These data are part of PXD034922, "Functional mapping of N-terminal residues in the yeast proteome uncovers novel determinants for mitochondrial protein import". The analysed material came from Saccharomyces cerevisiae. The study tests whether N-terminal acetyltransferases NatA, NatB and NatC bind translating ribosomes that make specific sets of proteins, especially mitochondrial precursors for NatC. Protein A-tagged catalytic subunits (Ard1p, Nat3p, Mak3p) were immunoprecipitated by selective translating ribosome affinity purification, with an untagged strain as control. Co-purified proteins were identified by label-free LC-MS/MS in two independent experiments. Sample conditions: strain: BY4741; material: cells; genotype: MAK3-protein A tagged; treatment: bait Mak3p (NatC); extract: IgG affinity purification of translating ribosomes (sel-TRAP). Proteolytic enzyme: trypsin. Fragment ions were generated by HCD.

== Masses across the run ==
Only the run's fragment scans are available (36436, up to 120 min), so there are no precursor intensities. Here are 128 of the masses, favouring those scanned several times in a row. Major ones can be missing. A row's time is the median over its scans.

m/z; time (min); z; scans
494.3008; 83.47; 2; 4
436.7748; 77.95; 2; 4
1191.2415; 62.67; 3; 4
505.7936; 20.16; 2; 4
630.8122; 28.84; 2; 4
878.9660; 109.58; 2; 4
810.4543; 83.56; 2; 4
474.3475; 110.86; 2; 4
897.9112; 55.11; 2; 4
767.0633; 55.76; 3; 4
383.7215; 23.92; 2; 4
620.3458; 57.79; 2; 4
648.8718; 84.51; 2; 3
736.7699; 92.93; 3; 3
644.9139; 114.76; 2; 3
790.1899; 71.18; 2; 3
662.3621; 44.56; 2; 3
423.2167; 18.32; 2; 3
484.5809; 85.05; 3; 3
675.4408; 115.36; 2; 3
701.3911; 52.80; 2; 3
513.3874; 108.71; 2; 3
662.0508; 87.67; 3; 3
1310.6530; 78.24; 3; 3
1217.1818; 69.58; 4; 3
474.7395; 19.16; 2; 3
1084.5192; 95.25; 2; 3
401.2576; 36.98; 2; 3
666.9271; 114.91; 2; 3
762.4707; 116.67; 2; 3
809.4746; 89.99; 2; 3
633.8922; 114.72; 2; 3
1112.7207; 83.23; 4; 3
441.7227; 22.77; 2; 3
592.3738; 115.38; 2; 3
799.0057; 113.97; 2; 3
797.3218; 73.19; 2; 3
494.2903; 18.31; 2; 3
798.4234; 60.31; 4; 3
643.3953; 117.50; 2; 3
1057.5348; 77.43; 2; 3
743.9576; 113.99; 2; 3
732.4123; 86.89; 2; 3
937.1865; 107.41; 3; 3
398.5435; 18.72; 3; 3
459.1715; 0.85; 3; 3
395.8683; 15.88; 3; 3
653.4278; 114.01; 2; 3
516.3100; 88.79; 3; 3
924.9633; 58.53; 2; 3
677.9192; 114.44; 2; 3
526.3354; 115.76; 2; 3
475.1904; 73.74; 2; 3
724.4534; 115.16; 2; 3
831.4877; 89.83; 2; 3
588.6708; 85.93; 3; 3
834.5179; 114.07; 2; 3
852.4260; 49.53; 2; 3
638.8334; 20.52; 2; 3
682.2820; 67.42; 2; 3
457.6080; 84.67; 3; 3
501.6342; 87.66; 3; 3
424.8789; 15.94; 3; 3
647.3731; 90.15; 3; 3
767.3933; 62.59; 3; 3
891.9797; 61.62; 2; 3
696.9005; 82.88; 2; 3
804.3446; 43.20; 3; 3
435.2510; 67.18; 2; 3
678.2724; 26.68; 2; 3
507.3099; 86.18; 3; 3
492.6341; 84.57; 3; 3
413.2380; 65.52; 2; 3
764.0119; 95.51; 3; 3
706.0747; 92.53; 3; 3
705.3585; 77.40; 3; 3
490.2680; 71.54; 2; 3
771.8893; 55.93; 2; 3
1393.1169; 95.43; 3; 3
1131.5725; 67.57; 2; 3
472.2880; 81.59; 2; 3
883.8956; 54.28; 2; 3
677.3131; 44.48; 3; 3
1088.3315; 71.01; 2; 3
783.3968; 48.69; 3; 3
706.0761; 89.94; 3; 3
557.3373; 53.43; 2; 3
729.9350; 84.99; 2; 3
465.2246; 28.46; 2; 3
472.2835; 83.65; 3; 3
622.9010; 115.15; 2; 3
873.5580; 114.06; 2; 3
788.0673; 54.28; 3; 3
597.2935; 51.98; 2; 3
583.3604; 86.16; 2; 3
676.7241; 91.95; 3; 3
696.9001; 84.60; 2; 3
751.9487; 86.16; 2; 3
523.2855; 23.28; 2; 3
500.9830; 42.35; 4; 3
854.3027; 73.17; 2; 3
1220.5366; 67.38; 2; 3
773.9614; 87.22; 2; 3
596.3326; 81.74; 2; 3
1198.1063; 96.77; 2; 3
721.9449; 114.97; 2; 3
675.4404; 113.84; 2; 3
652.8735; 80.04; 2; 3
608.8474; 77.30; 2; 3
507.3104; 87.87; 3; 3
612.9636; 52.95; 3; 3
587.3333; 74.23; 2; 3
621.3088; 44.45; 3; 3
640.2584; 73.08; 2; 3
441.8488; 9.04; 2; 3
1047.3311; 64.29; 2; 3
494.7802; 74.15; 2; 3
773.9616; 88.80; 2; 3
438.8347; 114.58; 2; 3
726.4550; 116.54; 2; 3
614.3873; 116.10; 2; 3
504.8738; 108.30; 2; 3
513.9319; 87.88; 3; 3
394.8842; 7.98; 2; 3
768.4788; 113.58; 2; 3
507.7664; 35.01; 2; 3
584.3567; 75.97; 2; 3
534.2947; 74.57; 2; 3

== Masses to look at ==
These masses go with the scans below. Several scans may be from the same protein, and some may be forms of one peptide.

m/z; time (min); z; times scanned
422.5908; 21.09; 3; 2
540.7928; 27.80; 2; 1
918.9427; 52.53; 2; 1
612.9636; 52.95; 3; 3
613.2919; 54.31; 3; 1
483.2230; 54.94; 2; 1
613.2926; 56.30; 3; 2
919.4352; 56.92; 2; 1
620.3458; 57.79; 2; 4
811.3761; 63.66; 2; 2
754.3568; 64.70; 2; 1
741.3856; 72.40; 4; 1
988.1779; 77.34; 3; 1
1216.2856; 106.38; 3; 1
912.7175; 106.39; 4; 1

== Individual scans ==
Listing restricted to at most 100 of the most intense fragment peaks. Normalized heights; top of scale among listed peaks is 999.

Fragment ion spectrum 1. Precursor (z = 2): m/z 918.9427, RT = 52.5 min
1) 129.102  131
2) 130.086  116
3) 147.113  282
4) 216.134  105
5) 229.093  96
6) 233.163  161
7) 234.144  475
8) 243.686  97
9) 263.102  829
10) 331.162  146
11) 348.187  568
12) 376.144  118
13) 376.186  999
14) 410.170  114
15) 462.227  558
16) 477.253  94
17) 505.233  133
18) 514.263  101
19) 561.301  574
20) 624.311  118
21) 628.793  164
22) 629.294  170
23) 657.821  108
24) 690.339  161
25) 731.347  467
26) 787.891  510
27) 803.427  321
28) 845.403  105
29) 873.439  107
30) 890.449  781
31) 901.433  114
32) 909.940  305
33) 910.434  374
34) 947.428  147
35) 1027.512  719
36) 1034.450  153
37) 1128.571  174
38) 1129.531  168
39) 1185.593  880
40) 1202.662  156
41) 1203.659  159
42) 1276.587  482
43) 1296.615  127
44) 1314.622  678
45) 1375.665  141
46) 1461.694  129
Peak assignments:
m/z 147.113: y1+
m/z 234.144: y2+
m/z 348.187: y3+
m/z 462.227: y4+
m/z 561.301: y5+
m/z 690.339: y6+
m/z 803.427: y7+
m/z 890.449: y8+
m/z 1027.512: y9+
m/z 514.263: y9++
m/z 1128.571: y10+
m/z 1185.593: y11+
m/z 1314.622: y12+
m/z 657.821: y12++
m/z 1461.694: y13+
m/z 731.347: y13++
m/z 787.891: y14++
m/z 845.403: y15++
m/z 263.102: b2+
m/z 376.186: b3+
m/z 947.428: b8+
m/z 1034.450: b9+
m/z 1276.587: b11+
m/z 1375.665: b12+
m/z 129.102: y1-H2O+
m/z 130.086: y1-NH3+
m/z 216.134: y2-H2O+
m/z 331.162: y3-NH3+
m/z 873.439: y8-NH3+
m/z 1296.615: y12-H2O+
m/z 1129.531: b10-H2O+
m/z 909.940: p-H2O++
m/z 910.434: p-NH3++
m/z 229.093: internal-NN
Candidate sequences:
1. FDLFEGTHSLEVNNSK (almost certain, 99%)

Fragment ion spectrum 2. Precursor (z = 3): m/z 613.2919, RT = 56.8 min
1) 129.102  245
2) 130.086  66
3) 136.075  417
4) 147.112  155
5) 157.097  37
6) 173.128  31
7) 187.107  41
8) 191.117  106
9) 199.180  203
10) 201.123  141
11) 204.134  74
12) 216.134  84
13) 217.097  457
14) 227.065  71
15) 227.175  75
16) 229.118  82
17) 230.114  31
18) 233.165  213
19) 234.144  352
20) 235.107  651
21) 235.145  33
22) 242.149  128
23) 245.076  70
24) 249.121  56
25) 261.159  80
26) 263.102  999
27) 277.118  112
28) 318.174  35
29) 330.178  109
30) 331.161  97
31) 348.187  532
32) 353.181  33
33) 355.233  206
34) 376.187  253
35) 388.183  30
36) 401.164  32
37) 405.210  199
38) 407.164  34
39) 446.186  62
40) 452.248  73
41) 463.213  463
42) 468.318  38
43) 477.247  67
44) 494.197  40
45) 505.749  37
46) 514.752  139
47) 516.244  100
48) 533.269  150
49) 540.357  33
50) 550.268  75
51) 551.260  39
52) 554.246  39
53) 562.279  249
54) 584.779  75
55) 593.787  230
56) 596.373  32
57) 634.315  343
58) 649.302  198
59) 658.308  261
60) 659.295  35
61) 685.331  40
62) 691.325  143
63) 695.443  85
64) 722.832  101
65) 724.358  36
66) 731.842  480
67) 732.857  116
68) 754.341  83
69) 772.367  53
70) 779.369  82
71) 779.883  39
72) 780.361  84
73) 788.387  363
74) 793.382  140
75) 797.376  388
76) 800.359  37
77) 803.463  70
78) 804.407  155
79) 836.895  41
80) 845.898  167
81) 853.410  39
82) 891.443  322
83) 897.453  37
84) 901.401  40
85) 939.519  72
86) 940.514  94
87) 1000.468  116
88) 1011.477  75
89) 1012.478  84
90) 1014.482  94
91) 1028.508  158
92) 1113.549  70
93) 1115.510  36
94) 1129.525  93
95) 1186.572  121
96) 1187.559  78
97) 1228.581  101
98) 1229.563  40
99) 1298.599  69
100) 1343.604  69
Relative to scan 1, this peptide measures about 0.98 Da heavier. Recurring here: that scan's b2+, b3+, y1+, y2+ and y3+. Shifted by that mass: that scan's y4+ to 463.213, y5+ to 562.279, y6+ to 691.325, y7+ to 804.407, y8+ to 891.443.
Peak assignments:
m/z 147.112: y1+
m/z 234.144: y2+
m/z 348.187: y3+
m/z 463.213: y4+
m/z 562.279: y5+
m/z 691.325: y6+
m/z 804.407: y7+
m/z 891.443: y8+
m/z 1028.508: y9+
m/z 514.752: y9++
m/z 1186.572: y11+
m/z 593.787: y11++
m/z 658.308: y12++
m/z 731.842: y13++
m/z 788.387: y14++
m/z 845.898: y15++
m/z 263.102: b2+
m/z 376.187: b3+
m/z 129.102: y1-H2O+
m/z 130.086: y1-NH3+
m/z 216.134: y2-H2O+
m/z 330.178: y3-H2O+
m/z 331.161: y3-NH3+
m/z 446.186: y4-NH3+
m/z 1011.477: y9-NH3+
m/z 505.749: y9-H2O++
m/z 584.779: y11-H2O++
m/z 649.302: y12-H2O++
m/z 722.832: y13-H2O++
m/z 836.895: y15-H2O++
m/z 1129.525: b10-H2O+
m/z 235.107: a2+
m/z 173.128: internal-SL-CO
m/z 201.123: internal-SL
m/z 229.118: internal-DL
m/z 233.165: internal-LF-CO
m/z 249.121: internal-FE-CO
m/z 261.159: internal-LF
m/z 277.118: internal-FE
m/z 1012.478: y9-NH3+ iso1
Candidate sequences:
1. FDLFEGTHSLEVN(deam)NSK (almost certain, 98%)

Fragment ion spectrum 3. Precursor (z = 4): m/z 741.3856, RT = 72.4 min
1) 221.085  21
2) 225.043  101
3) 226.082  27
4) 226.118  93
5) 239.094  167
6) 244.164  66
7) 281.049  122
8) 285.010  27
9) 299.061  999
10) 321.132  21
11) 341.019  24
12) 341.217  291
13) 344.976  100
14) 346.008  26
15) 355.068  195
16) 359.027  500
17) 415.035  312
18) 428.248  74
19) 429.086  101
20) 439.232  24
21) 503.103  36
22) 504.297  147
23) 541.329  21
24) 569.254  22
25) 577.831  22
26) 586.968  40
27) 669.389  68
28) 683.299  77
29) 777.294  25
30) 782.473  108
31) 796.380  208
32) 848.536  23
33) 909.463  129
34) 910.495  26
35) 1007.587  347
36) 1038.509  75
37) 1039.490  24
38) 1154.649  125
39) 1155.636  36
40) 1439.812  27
Peak assignments:
m/z 244.164: y2+
m/z 341.217: y3+
m/z 428.248: y4+
m/z 541.329: y5+
m/z 669.389: y6+
m/z 782.473: y7+
m/z 1007.587: y9+
m/z 504.297: y9++
m/z 1154.649: y10+
m/z 577.831: y10++
m/z 439.232: b4+
m/z 683.299: b6+
m/z 796.380: b7+
m/z 909.463: b8+
m/z 1038.509: b9+
Candidate sequences:
1. TSHLDELIENANSVN(deam)GIFPQLQLSPPK (more likely than not, 65%)
2. TSHLDELIENAN(deam)SVNGIFPQLQLSPPK (less likely, 15%)
3. TSHLDELIEN(deam)ANSVNGIFPQLQLSPPK (less likely, 10%)

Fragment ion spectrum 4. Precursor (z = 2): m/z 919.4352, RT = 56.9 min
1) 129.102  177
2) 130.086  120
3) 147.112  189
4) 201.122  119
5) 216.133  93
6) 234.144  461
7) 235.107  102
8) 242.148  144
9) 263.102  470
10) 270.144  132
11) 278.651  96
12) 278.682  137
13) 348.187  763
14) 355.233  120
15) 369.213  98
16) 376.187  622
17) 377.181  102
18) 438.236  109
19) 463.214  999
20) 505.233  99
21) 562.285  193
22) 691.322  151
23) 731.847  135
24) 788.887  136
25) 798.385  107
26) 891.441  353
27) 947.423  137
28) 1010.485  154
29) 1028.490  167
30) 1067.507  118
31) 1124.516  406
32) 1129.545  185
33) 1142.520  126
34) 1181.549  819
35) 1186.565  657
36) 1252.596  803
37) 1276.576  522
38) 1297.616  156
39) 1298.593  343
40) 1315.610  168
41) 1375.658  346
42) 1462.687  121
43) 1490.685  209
The same neutral mass as scan 2, in a different charge state and at about the same time. The peaks in common include scan 2's y3+, y4+, y5+, y6+, y8+, y9+, y11+ and y13++.
Peak assignments:
m/z 147.112: y1+
m/z 234.144: y2+
m/z 348.187: y3+
m/z 463.214: y4+
m/z 562.285: y5+
m/z 691.322: y6+
m/z 891.441: y8+
m/z 1028.490: y9+
m/z 1129.545: y10+
m/z 1186.565: y11+
m/z 1315.610: y12+
m/z 1462.687: y13+
m/z 731.847: y13++
m/z 263.102: b2+
m/z 376.187: b3+
m/z 947.423: b8+
m/z 1276.576: b11+
m/z 1375.658: b12+
m/z 1490.685: b13+
m/z 129.102: y1-H2O+
m/z 130.086: y1-NH3+
m/z 216.133: y2-H2O+
m/z 1010.485: y9-H2O+
m/z 1297.616: y12-H2O+
m/z 1298.593: y12-NH3+
m/z 235.107: a2+
m/z 201.122: internal-SL
Candidate sequences:
1. FDLFEGTHSLEVN(deam)NSK (highly likely, 85%)
2. FDLFEGTHSLEVNN(deam)SK (less likely, 10%)

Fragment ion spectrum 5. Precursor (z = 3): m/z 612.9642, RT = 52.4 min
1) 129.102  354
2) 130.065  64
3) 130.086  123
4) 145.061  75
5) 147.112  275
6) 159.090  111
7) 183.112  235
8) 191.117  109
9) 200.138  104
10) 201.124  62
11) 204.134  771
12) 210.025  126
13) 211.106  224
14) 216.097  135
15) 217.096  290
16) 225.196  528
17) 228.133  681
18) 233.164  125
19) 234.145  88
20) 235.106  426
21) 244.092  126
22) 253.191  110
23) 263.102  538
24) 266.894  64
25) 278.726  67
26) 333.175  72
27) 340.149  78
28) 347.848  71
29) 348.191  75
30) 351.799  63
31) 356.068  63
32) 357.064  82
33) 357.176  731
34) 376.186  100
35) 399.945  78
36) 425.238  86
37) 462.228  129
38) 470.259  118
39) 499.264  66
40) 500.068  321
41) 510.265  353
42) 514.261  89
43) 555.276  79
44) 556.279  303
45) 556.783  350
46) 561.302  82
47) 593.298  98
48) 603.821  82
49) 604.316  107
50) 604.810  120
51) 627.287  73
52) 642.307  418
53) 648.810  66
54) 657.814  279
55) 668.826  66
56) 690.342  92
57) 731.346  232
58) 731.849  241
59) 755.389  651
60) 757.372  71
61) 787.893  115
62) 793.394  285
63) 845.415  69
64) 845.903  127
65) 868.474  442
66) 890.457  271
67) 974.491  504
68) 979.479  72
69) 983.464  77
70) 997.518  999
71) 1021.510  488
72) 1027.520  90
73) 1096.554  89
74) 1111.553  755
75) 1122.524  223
The same neutral mass as scan 1, in a different charge state and at about the same time. The peaks in common include that scan's y6+, y8+, y9+, y9++, y12++, y13++, y14++ and y15++.
Peak assignments:
m/z 147.112: y1+
m/z 234.145: y2+
m/z 348.191: y3+
m/z 462.228: y4+
m/z 561.302: y5+
m/z 690.342: y6+
m/z 890.457: y8+
m/z 1027.520: y9+
m/z 514.261: y9++
m/z 593.298: y11++
m/z 657.814: y12++
m/z 731.346: y13++
m/z 787.893: y14++
m/z 845.415: y15++
m/z 263.102: b2+
m/z 376.186: b3+
m/z 845.903: b15++
m/z 129.102: y1-H2O+
m/z 130.086: y1-NH3+
m/z 1111.553: y10-NH3+
m/z 556.279: y10-NH3++
m/z 648.810: y12-H2O++
m/z 235.106: a2+
m/z 556.783: y10-NH3++ iso1
m/z 731.849: y13++ iso1
Candidate sequences:
1. FDLFEGTHSLEVNNSK (almost certain, 99%)

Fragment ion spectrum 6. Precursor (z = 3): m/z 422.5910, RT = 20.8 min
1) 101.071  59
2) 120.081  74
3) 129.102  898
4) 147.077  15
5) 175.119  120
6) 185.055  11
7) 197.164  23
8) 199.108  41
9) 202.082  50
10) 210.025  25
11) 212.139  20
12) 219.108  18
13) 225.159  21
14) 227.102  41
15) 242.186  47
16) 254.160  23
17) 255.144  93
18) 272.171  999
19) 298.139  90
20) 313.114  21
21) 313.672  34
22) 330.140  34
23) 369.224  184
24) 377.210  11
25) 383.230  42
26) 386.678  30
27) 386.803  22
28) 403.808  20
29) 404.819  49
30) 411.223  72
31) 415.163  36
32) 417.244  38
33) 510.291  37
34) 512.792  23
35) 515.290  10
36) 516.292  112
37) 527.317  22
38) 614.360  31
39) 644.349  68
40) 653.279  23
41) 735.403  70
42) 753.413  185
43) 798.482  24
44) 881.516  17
Peak assignments:
m/z 175.119: y1+
m/z 272.171: y2+
m/z 515.290: y4+
m/z 614.360: y5+
m/z 798.482: y7+
m/z 512.792: y9++
m/z 242.186: b2+
m/z 254.160: y2-H2O+
m/z 255.144: y2-NH3+
m/z 225.159: b2-NH3+
m/z 298.139: internal-PEA
m/z 411.223: internal-PEAI
m/z 510.291: internal-PEAIV
Candidate sequences:
1. LKPEAIVKDPR (almost certain, 98%)

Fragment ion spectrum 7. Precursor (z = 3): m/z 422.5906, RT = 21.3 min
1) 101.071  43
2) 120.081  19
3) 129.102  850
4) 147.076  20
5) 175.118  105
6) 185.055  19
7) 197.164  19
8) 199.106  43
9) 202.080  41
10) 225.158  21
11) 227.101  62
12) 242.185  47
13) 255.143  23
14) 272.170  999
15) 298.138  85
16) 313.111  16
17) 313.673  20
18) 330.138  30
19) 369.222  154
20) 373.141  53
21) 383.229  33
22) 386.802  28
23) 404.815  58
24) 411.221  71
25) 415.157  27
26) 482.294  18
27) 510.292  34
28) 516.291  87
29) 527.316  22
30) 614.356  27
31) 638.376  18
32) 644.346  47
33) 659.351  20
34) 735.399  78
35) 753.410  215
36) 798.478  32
The same precursor as scan 6. Recurring here: that scan's b2+, y1+, y2+, y5+ and y7+.
Peak assignments:
m/z 175.118: y1+
m/z 272.170: y2+
m/z 614.356: y5+
m/z 798.478: y7+
m/z 242.185: b2+
m/z 255.143: y2-NH3+
m/z 225.158: b2-NH3+
m/z 298.138: internal-PEA
m/z 411.221: internal-PEAI
m/z 510.292: internal-PEAIV
Candidate sequences:
1. LKPEAIVKDPR (almost certain, 98%)

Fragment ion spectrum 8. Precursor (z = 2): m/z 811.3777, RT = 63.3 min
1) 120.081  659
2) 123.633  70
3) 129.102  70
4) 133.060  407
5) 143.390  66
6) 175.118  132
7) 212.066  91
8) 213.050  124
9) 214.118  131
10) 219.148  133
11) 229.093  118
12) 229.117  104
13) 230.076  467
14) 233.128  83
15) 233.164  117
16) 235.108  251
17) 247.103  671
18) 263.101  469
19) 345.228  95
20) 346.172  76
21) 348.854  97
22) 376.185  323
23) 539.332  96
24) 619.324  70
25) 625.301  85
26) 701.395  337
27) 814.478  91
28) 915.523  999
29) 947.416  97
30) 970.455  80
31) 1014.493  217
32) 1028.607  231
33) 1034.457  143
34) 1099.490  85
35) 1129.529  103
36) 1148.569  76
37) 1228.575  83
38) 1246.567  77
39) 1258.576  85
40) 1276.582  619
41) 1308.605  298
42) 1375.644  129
Against scan 5, this peptide measures about 215.13 Da lighter. Recurring here: scan 5's b2+ and b3+. Moved by the same mass: scan 5's y3+ to 133.060 (y1+ here), y4+ to 247.103 (y2+ here), y5+ to 346.172 (y3+ here).
Peak assignments:
m/z 133.060: y1+
m/z 247.103: y2+
m/z 346.172: y3+
m/z 970.455: y9+
m/z 1099.490: y10+
m/z 1246.567: y11+
m/z 263.101: b2+
m/z 376.185: b3+
m/z 947.416: b8+
m/z 1034.457: b9+
m/z 1276.582: b11+
m/z 1375.644: b12+
m/z 229.093: y2-H2O+
m/z 230.076: y2-NH3+
m/z 1129.529: b10-H2O+
m/z 1258.576: b11-H2O+
m/z 235.108: a2+
m/z 214.118: internal-VN
m/z 229.117: internal-DL
m/z 120.081: F immonium
Candidate sequences:
1. FDLFEGTHSLEVNN (almost certain, 99%)

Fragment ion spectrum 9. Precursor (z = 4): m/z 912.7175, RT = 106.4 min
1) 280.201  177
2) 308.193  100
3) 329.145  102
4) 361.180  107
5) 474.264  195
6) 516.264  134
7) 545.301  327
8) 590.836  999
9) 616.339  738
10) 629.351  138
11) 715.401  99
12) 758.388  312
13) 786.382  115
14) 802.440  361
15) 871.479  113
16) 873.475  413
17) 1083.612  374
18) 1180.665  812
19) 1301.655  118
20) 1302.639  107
Peak assignments:
m/z 361.180: y3+
m/z 474.264: y4+
m/z 545.301: y5+
m/z 616.339: y6+
m/z 715.401: y7+
m/z 802.440: y8+
m/z 873.475: y9+
m/z 1083.612: y11+
m/z 1180.665: y12+
m/z 590.836: y12++
m/z 1302.639: y24++
m/z 516.264: b5+
m/z 629.351: b6+
m/z 758.388: b7+
m/z 871.479: b8+
m/z 1301.655: b12+
m/z 308.193: internal-PPL
m/z 329.145: internal-DVN
Candidate sequences:
1. LDSSLIELTAEEIEFDVNVAYDPPLASVAAIADR via the M+1 peak (highly likely, 90%)

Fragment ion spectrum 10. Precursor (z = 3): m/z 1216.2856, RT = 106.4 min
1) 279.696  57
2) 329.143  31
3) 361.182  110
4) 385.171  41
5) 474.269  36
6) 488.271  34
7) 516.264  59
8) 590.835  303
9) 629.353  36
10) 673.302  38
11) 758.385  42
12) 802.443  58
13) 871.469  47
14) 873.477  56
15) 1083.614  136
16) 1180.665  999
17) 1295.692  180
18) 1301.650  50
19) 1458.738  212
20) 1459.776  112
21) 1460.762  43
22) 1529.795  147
Peak assignments:
m/z 361.182: y3+
m/z 474.269: y4+
m/z 802.443: y8+
m/z 873.477: y9+
m/z 1083.614: y11+
m/z 1180.665: y12+
m/z 590.835: y12++
m/z 1295.692: y13+
m/z 1458.738: y14+
m/z 1529.795: y15+
m/z 516.264: b5+
m/z 629.353: b6+
m/z 758.385: b7+
m/z 871.469: b8+
m/z 1301.650: b12+
m/z 385.171: b4-H2O+
m/z 488.271: a5+
m/z 329.143: internal-DVN
Candidate sequences:
1. LDSSLIELTAEEIEFDVNVAYDPPLASVAAIADR (highly likely, 90%)

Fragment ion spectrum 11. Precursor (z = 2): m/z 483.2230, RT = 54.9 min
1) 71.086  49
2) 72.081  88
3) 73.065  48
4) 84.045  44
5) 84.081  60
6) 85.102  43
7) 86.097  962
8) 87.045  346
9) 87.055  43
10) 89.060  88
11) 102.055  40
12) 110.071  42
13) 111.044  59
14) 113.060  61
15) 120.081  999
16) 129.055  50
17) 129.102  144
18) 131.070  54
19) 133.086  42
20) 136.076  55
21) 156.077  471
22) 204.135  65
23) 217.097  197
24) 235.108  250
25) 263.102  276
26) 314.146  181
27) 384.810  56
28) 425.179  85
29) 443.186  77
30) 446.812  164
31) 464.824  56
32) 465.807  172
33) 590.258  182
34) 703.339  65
Compared with scan 8, the neutral mass is about 656.31 Da lighter. The peaks in common include scan 8's b2+. Moved by the same mass: that scan's y9+ to 314.146 (y3+ here), y10+ to 443.186 (y4+ here), y11+ to 590.258 (y5+ here).
Peak assignments:
m/z 156.077: y1+
m/z 314.146: y3+
m/z 443.186: y4+
m/z 590.258: y5+
m/z 703.339: y6+
m/z 263.102: b2+
m/z 425.179: y4-H2O+
m/z 235.108: a2+
m/z 84.045: E-H2O immonium
m/z 86.097: L/I immonium
m/z 102.055: E immonium
m/z 110.071: H immonium
m/z 120.081: F immonium
Candidate sequences:
1. FDLFEGTH (almost certain, 99%)

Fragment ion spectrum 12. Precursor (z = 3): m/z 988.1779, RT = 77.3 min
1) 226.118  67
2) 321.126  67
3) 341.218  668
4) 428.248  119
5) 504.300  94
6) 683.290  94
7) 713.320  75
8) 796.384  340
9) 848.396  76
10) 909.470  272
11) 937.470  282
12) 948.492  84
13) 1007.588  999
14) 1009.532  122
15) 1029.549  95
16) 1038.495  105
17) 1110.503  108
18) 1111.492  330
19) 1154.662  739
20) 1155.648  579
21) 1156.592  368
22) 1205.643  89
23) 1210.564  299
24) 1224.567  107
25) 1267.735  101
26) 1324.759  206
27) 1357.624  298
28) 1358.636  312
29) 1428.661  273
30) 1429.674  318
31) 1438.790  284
Peak assignments:
m/z 341.218: y3+
m/z 428.248: y4+
m/z 1007.588: y9+
m/z 504.300: y9++
m/z 1154.662: y10+
m/z 1267.735: y11+
m/z 1324.759: y12+
m/z 1438.790: y13+
m/z 683.290: b6+
m/z 796.384: b7+
m/z 909.470: b8+
m/z 1038.495: b9+
m/z 1224.567: b11+
m/z 713.320: b13++
m/z 848.396: b16++
m/z 226.118: internal-PQ
Candidate sequences:
1. TSHLDELIEN(deam)ANSVNGIFPQLQLSPPK (more likely than not, 80%)
2. TSHLDELIENAN(deam)SVNGIFPQLQLSPPK (less likely, 15%)

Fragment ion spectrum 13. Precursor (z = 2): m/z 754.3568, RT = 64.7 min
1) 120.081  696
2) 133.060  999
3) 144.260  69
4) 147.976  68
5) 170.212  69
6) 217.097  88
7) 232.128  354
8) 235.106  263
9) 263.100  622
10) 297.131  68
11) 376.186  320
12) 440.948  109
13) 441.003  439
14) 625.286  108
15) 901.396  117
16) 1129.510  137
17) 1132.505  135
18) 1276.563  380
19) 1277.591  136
Against scan 8, this peptide measures about 114.04 Da lighter. The peaks in common include scan 8's b2+, b3+, b11+ and y1+. Shifted by that mass: scan 8's y3+ to 232.128 (y2+ here), y11+ to 1132.505 (y10+ here).
Peak assignments:
m/z 133.060: y1+
m/z 232.128: y2+
m/z 1132.505: y10+
m/z 263.100: b2+
m/z 376.186: b3+
m/z 1276.563: b11+
m/z 1129.510: b10-H2O+
m/z 235.106: a2+
m/z 120.081: F immonium
Candidate sequences:
1. FDLFEGTHSLEVN (highly likely, 85%)

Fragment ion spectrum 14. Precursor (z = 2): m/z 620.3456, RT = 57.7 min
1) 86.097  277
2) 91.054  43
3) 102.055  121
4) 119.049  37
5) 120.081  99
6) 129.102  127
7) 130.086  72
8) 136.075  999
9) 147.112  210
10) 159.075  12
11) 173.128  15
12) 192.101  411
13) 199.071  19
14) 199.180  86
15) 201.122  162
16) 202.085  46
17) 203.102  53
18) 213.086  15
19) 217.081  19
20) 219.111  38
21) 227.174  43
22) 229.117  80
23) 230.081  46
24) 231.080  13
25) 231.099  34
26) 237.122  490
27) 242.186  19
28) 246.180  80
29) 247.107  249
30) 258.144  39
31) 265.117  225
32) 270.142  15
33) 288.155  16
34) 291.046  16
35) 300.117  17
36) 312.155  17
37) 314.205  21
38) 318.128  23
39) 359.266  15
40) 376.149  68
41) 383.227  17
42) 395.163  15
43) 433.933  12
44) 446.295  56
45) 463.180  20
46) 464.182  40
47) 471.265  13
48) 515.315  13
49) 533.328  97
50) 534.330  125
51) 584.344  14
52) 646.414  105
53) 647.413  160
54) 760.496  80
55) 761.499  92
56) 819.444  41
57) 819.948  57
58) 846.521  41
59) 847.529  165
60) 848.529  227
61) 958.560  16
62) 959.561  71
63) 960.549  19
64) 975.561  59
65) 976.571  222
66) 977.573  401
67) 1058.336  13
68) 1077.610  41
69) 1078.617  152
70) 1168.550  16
Peak assignments:
m/z 147.112: y1+
m/z 246.180: y2+
m/z 359.266: y3+
m/z 446.295: y4+
m/z 533.328: y5+
m/z 646.414: y6+
m/z 846.521: y8+
m/z 975.561: y9+
m/z 265.117: b2+
m/z 129.102: y1-H2O+
m/z 130.086: y1-NH3+
m/z 515.315: y5-H2O+
m/z 247.107: b2-H2O+
m/z 376.149: b3-H2O+
m/z 463.180: b4-H2O+
m/z 237.122: a2+
m/z 173.128: internal-SL-CO
m/z 199.071: internal-ES-H2O
m/z 199.180: internal-LL-CO
m/z 201.122: internal-SL
m/z 203.102: internal-TE-CO
m/z 213.086: internal-TE-H2O
m/z 217.081: internal-ES
m/z 227.174: internal-LL
m/z 231.099: internal-TE
m/z 270.142: internal-LSS-H2O
m/z 288.155: internal-LSS
m/z 300.117: internal-TES-H2O
m/z 314.205: internal-SLL
m/z 318.128: internal-TES
m/z 86.097: L/I immonium
m/z 102.055: E immonium
m/z 136.075: Y immonium
Candidate sequences:
1. YTESLLSSLVK (almost certain, 99%)

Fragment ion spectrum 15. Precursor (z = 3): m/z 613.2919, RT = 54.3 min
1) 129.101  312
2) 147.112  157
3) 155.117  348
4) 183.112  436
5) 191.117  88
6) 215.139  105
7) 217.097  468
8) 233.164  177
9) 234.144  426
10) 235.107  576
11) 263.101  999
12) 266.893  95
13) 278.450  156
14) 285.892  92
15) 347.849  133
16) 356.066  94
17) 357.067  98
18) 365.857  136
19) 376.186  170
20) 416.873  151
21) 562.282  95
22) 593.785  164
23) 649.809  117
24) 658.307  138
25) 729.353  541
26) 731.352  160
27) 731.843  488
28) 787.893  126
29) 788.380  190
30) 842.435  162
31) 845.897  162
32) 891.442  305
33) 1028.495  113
The same precursor as scan 2, but 2 min earlier. A modification may sit on another residue here, which would move the fragments between the two sites. The peaks in common include scan 2's y5+, y8+, y9+, y11++, y12++, y13++, y14++ and y15++.
Peak assignments:
m/z 147.112: y1+
m/z 234.144: y2+
m/z 562.282: y5+
m/z 891.442: y8+
m/z 1028.495: y9+
m/z 593.785: y11++
m/z 658.307: y12++
m/z 731.843: y13++
m/z 788.380: y14++
m/z 845.897: y15++
m/z 263.101: b2+
m/z 376.186: b3+
m/z 129.101: y1-H2O+
m/z 235.107: a2+
Candidate sequences:
1. FDLFEGTHSLEVNN(deam)SK (highly likely, 85%)
2. FDLFEGTHSLEVN(deam)NSK (less likely, 15%)

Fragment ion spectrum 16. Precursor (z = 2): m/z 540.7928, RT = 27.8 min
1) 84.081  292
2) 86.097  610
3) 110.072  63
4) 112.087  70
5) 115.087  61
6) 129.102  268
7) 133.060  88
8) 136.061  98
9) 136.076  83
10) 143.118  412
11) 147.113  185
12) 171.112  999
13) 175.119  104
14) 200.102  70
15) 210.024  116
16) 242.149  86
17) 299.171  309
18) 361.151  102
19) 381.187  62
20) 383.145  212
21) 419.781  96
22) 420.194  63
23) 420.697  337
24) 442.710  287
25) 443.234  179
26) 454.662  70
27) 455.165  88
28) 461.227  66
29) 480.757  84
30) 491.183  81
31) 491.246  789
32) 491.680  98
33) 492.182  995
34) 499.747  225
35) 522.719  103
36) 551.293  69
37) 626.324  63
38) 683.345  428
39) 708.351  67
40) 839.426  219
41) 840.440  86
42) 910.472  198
Peak assignments: nothing assigned
Candidate sequences: not identified

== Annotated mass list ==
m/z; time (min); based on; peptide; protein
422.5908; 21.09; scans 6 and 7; LKPEAIVKDPR; MAK10
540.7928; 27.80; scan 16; unknown; -
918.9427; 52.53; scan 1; FDLFEGTHSLEVNNSK; MAK10
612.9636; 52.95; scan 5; FDLFEGTHSLEVNNSK; MAK10
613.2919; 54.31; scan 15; FDLFEGTHSLEVNN(deam)SK (site uncertain); MAK10
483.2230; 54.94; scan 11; FDLFEGTH; MAK10
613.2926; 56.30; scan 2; FDLFEGTHSLEVN(deam)NSK; MAK10
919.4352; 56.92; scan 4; FDLFEGTHSLEVN(deam)NSK (site uncertain); MAK10
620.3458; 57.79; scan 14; YTESLLSSLVK; MAK10
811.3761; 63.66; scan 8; FDLFEGTHSLEVNN; MAK10
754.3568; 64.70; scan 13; FDLFEGTHSLEVN; MAK10
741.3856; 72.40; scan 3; TSHLDELIENANSVN(deam)GIFPQLQLSPPK (uncertain); MAK10
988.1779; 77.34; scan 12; TSHLDELIEN(deam)ANSVNGIFPQLQLSPPK (site uncertain); MAK10
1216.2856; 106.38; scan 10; LDSSLIELTAEEIEFDVNVAYDPPLASVAAIADR; MAK10
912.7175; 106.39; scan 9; LDSSLIELTAEEIEFDVNVAYDPPLASVAAIADR via the M+1 peak; MAK10

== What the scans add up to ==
- Scans 1, 2, 3, 4, 5, 6, 7, 8, 9, 10, 11, 12, 13, 14 and 15: 8 peptides of N-alpha-acetyltransferase 35, NatC auxiliary subunit (MAK10, Q02197). These scans cover residues 33-93, 117-127 and 242-268 of its 733 residues.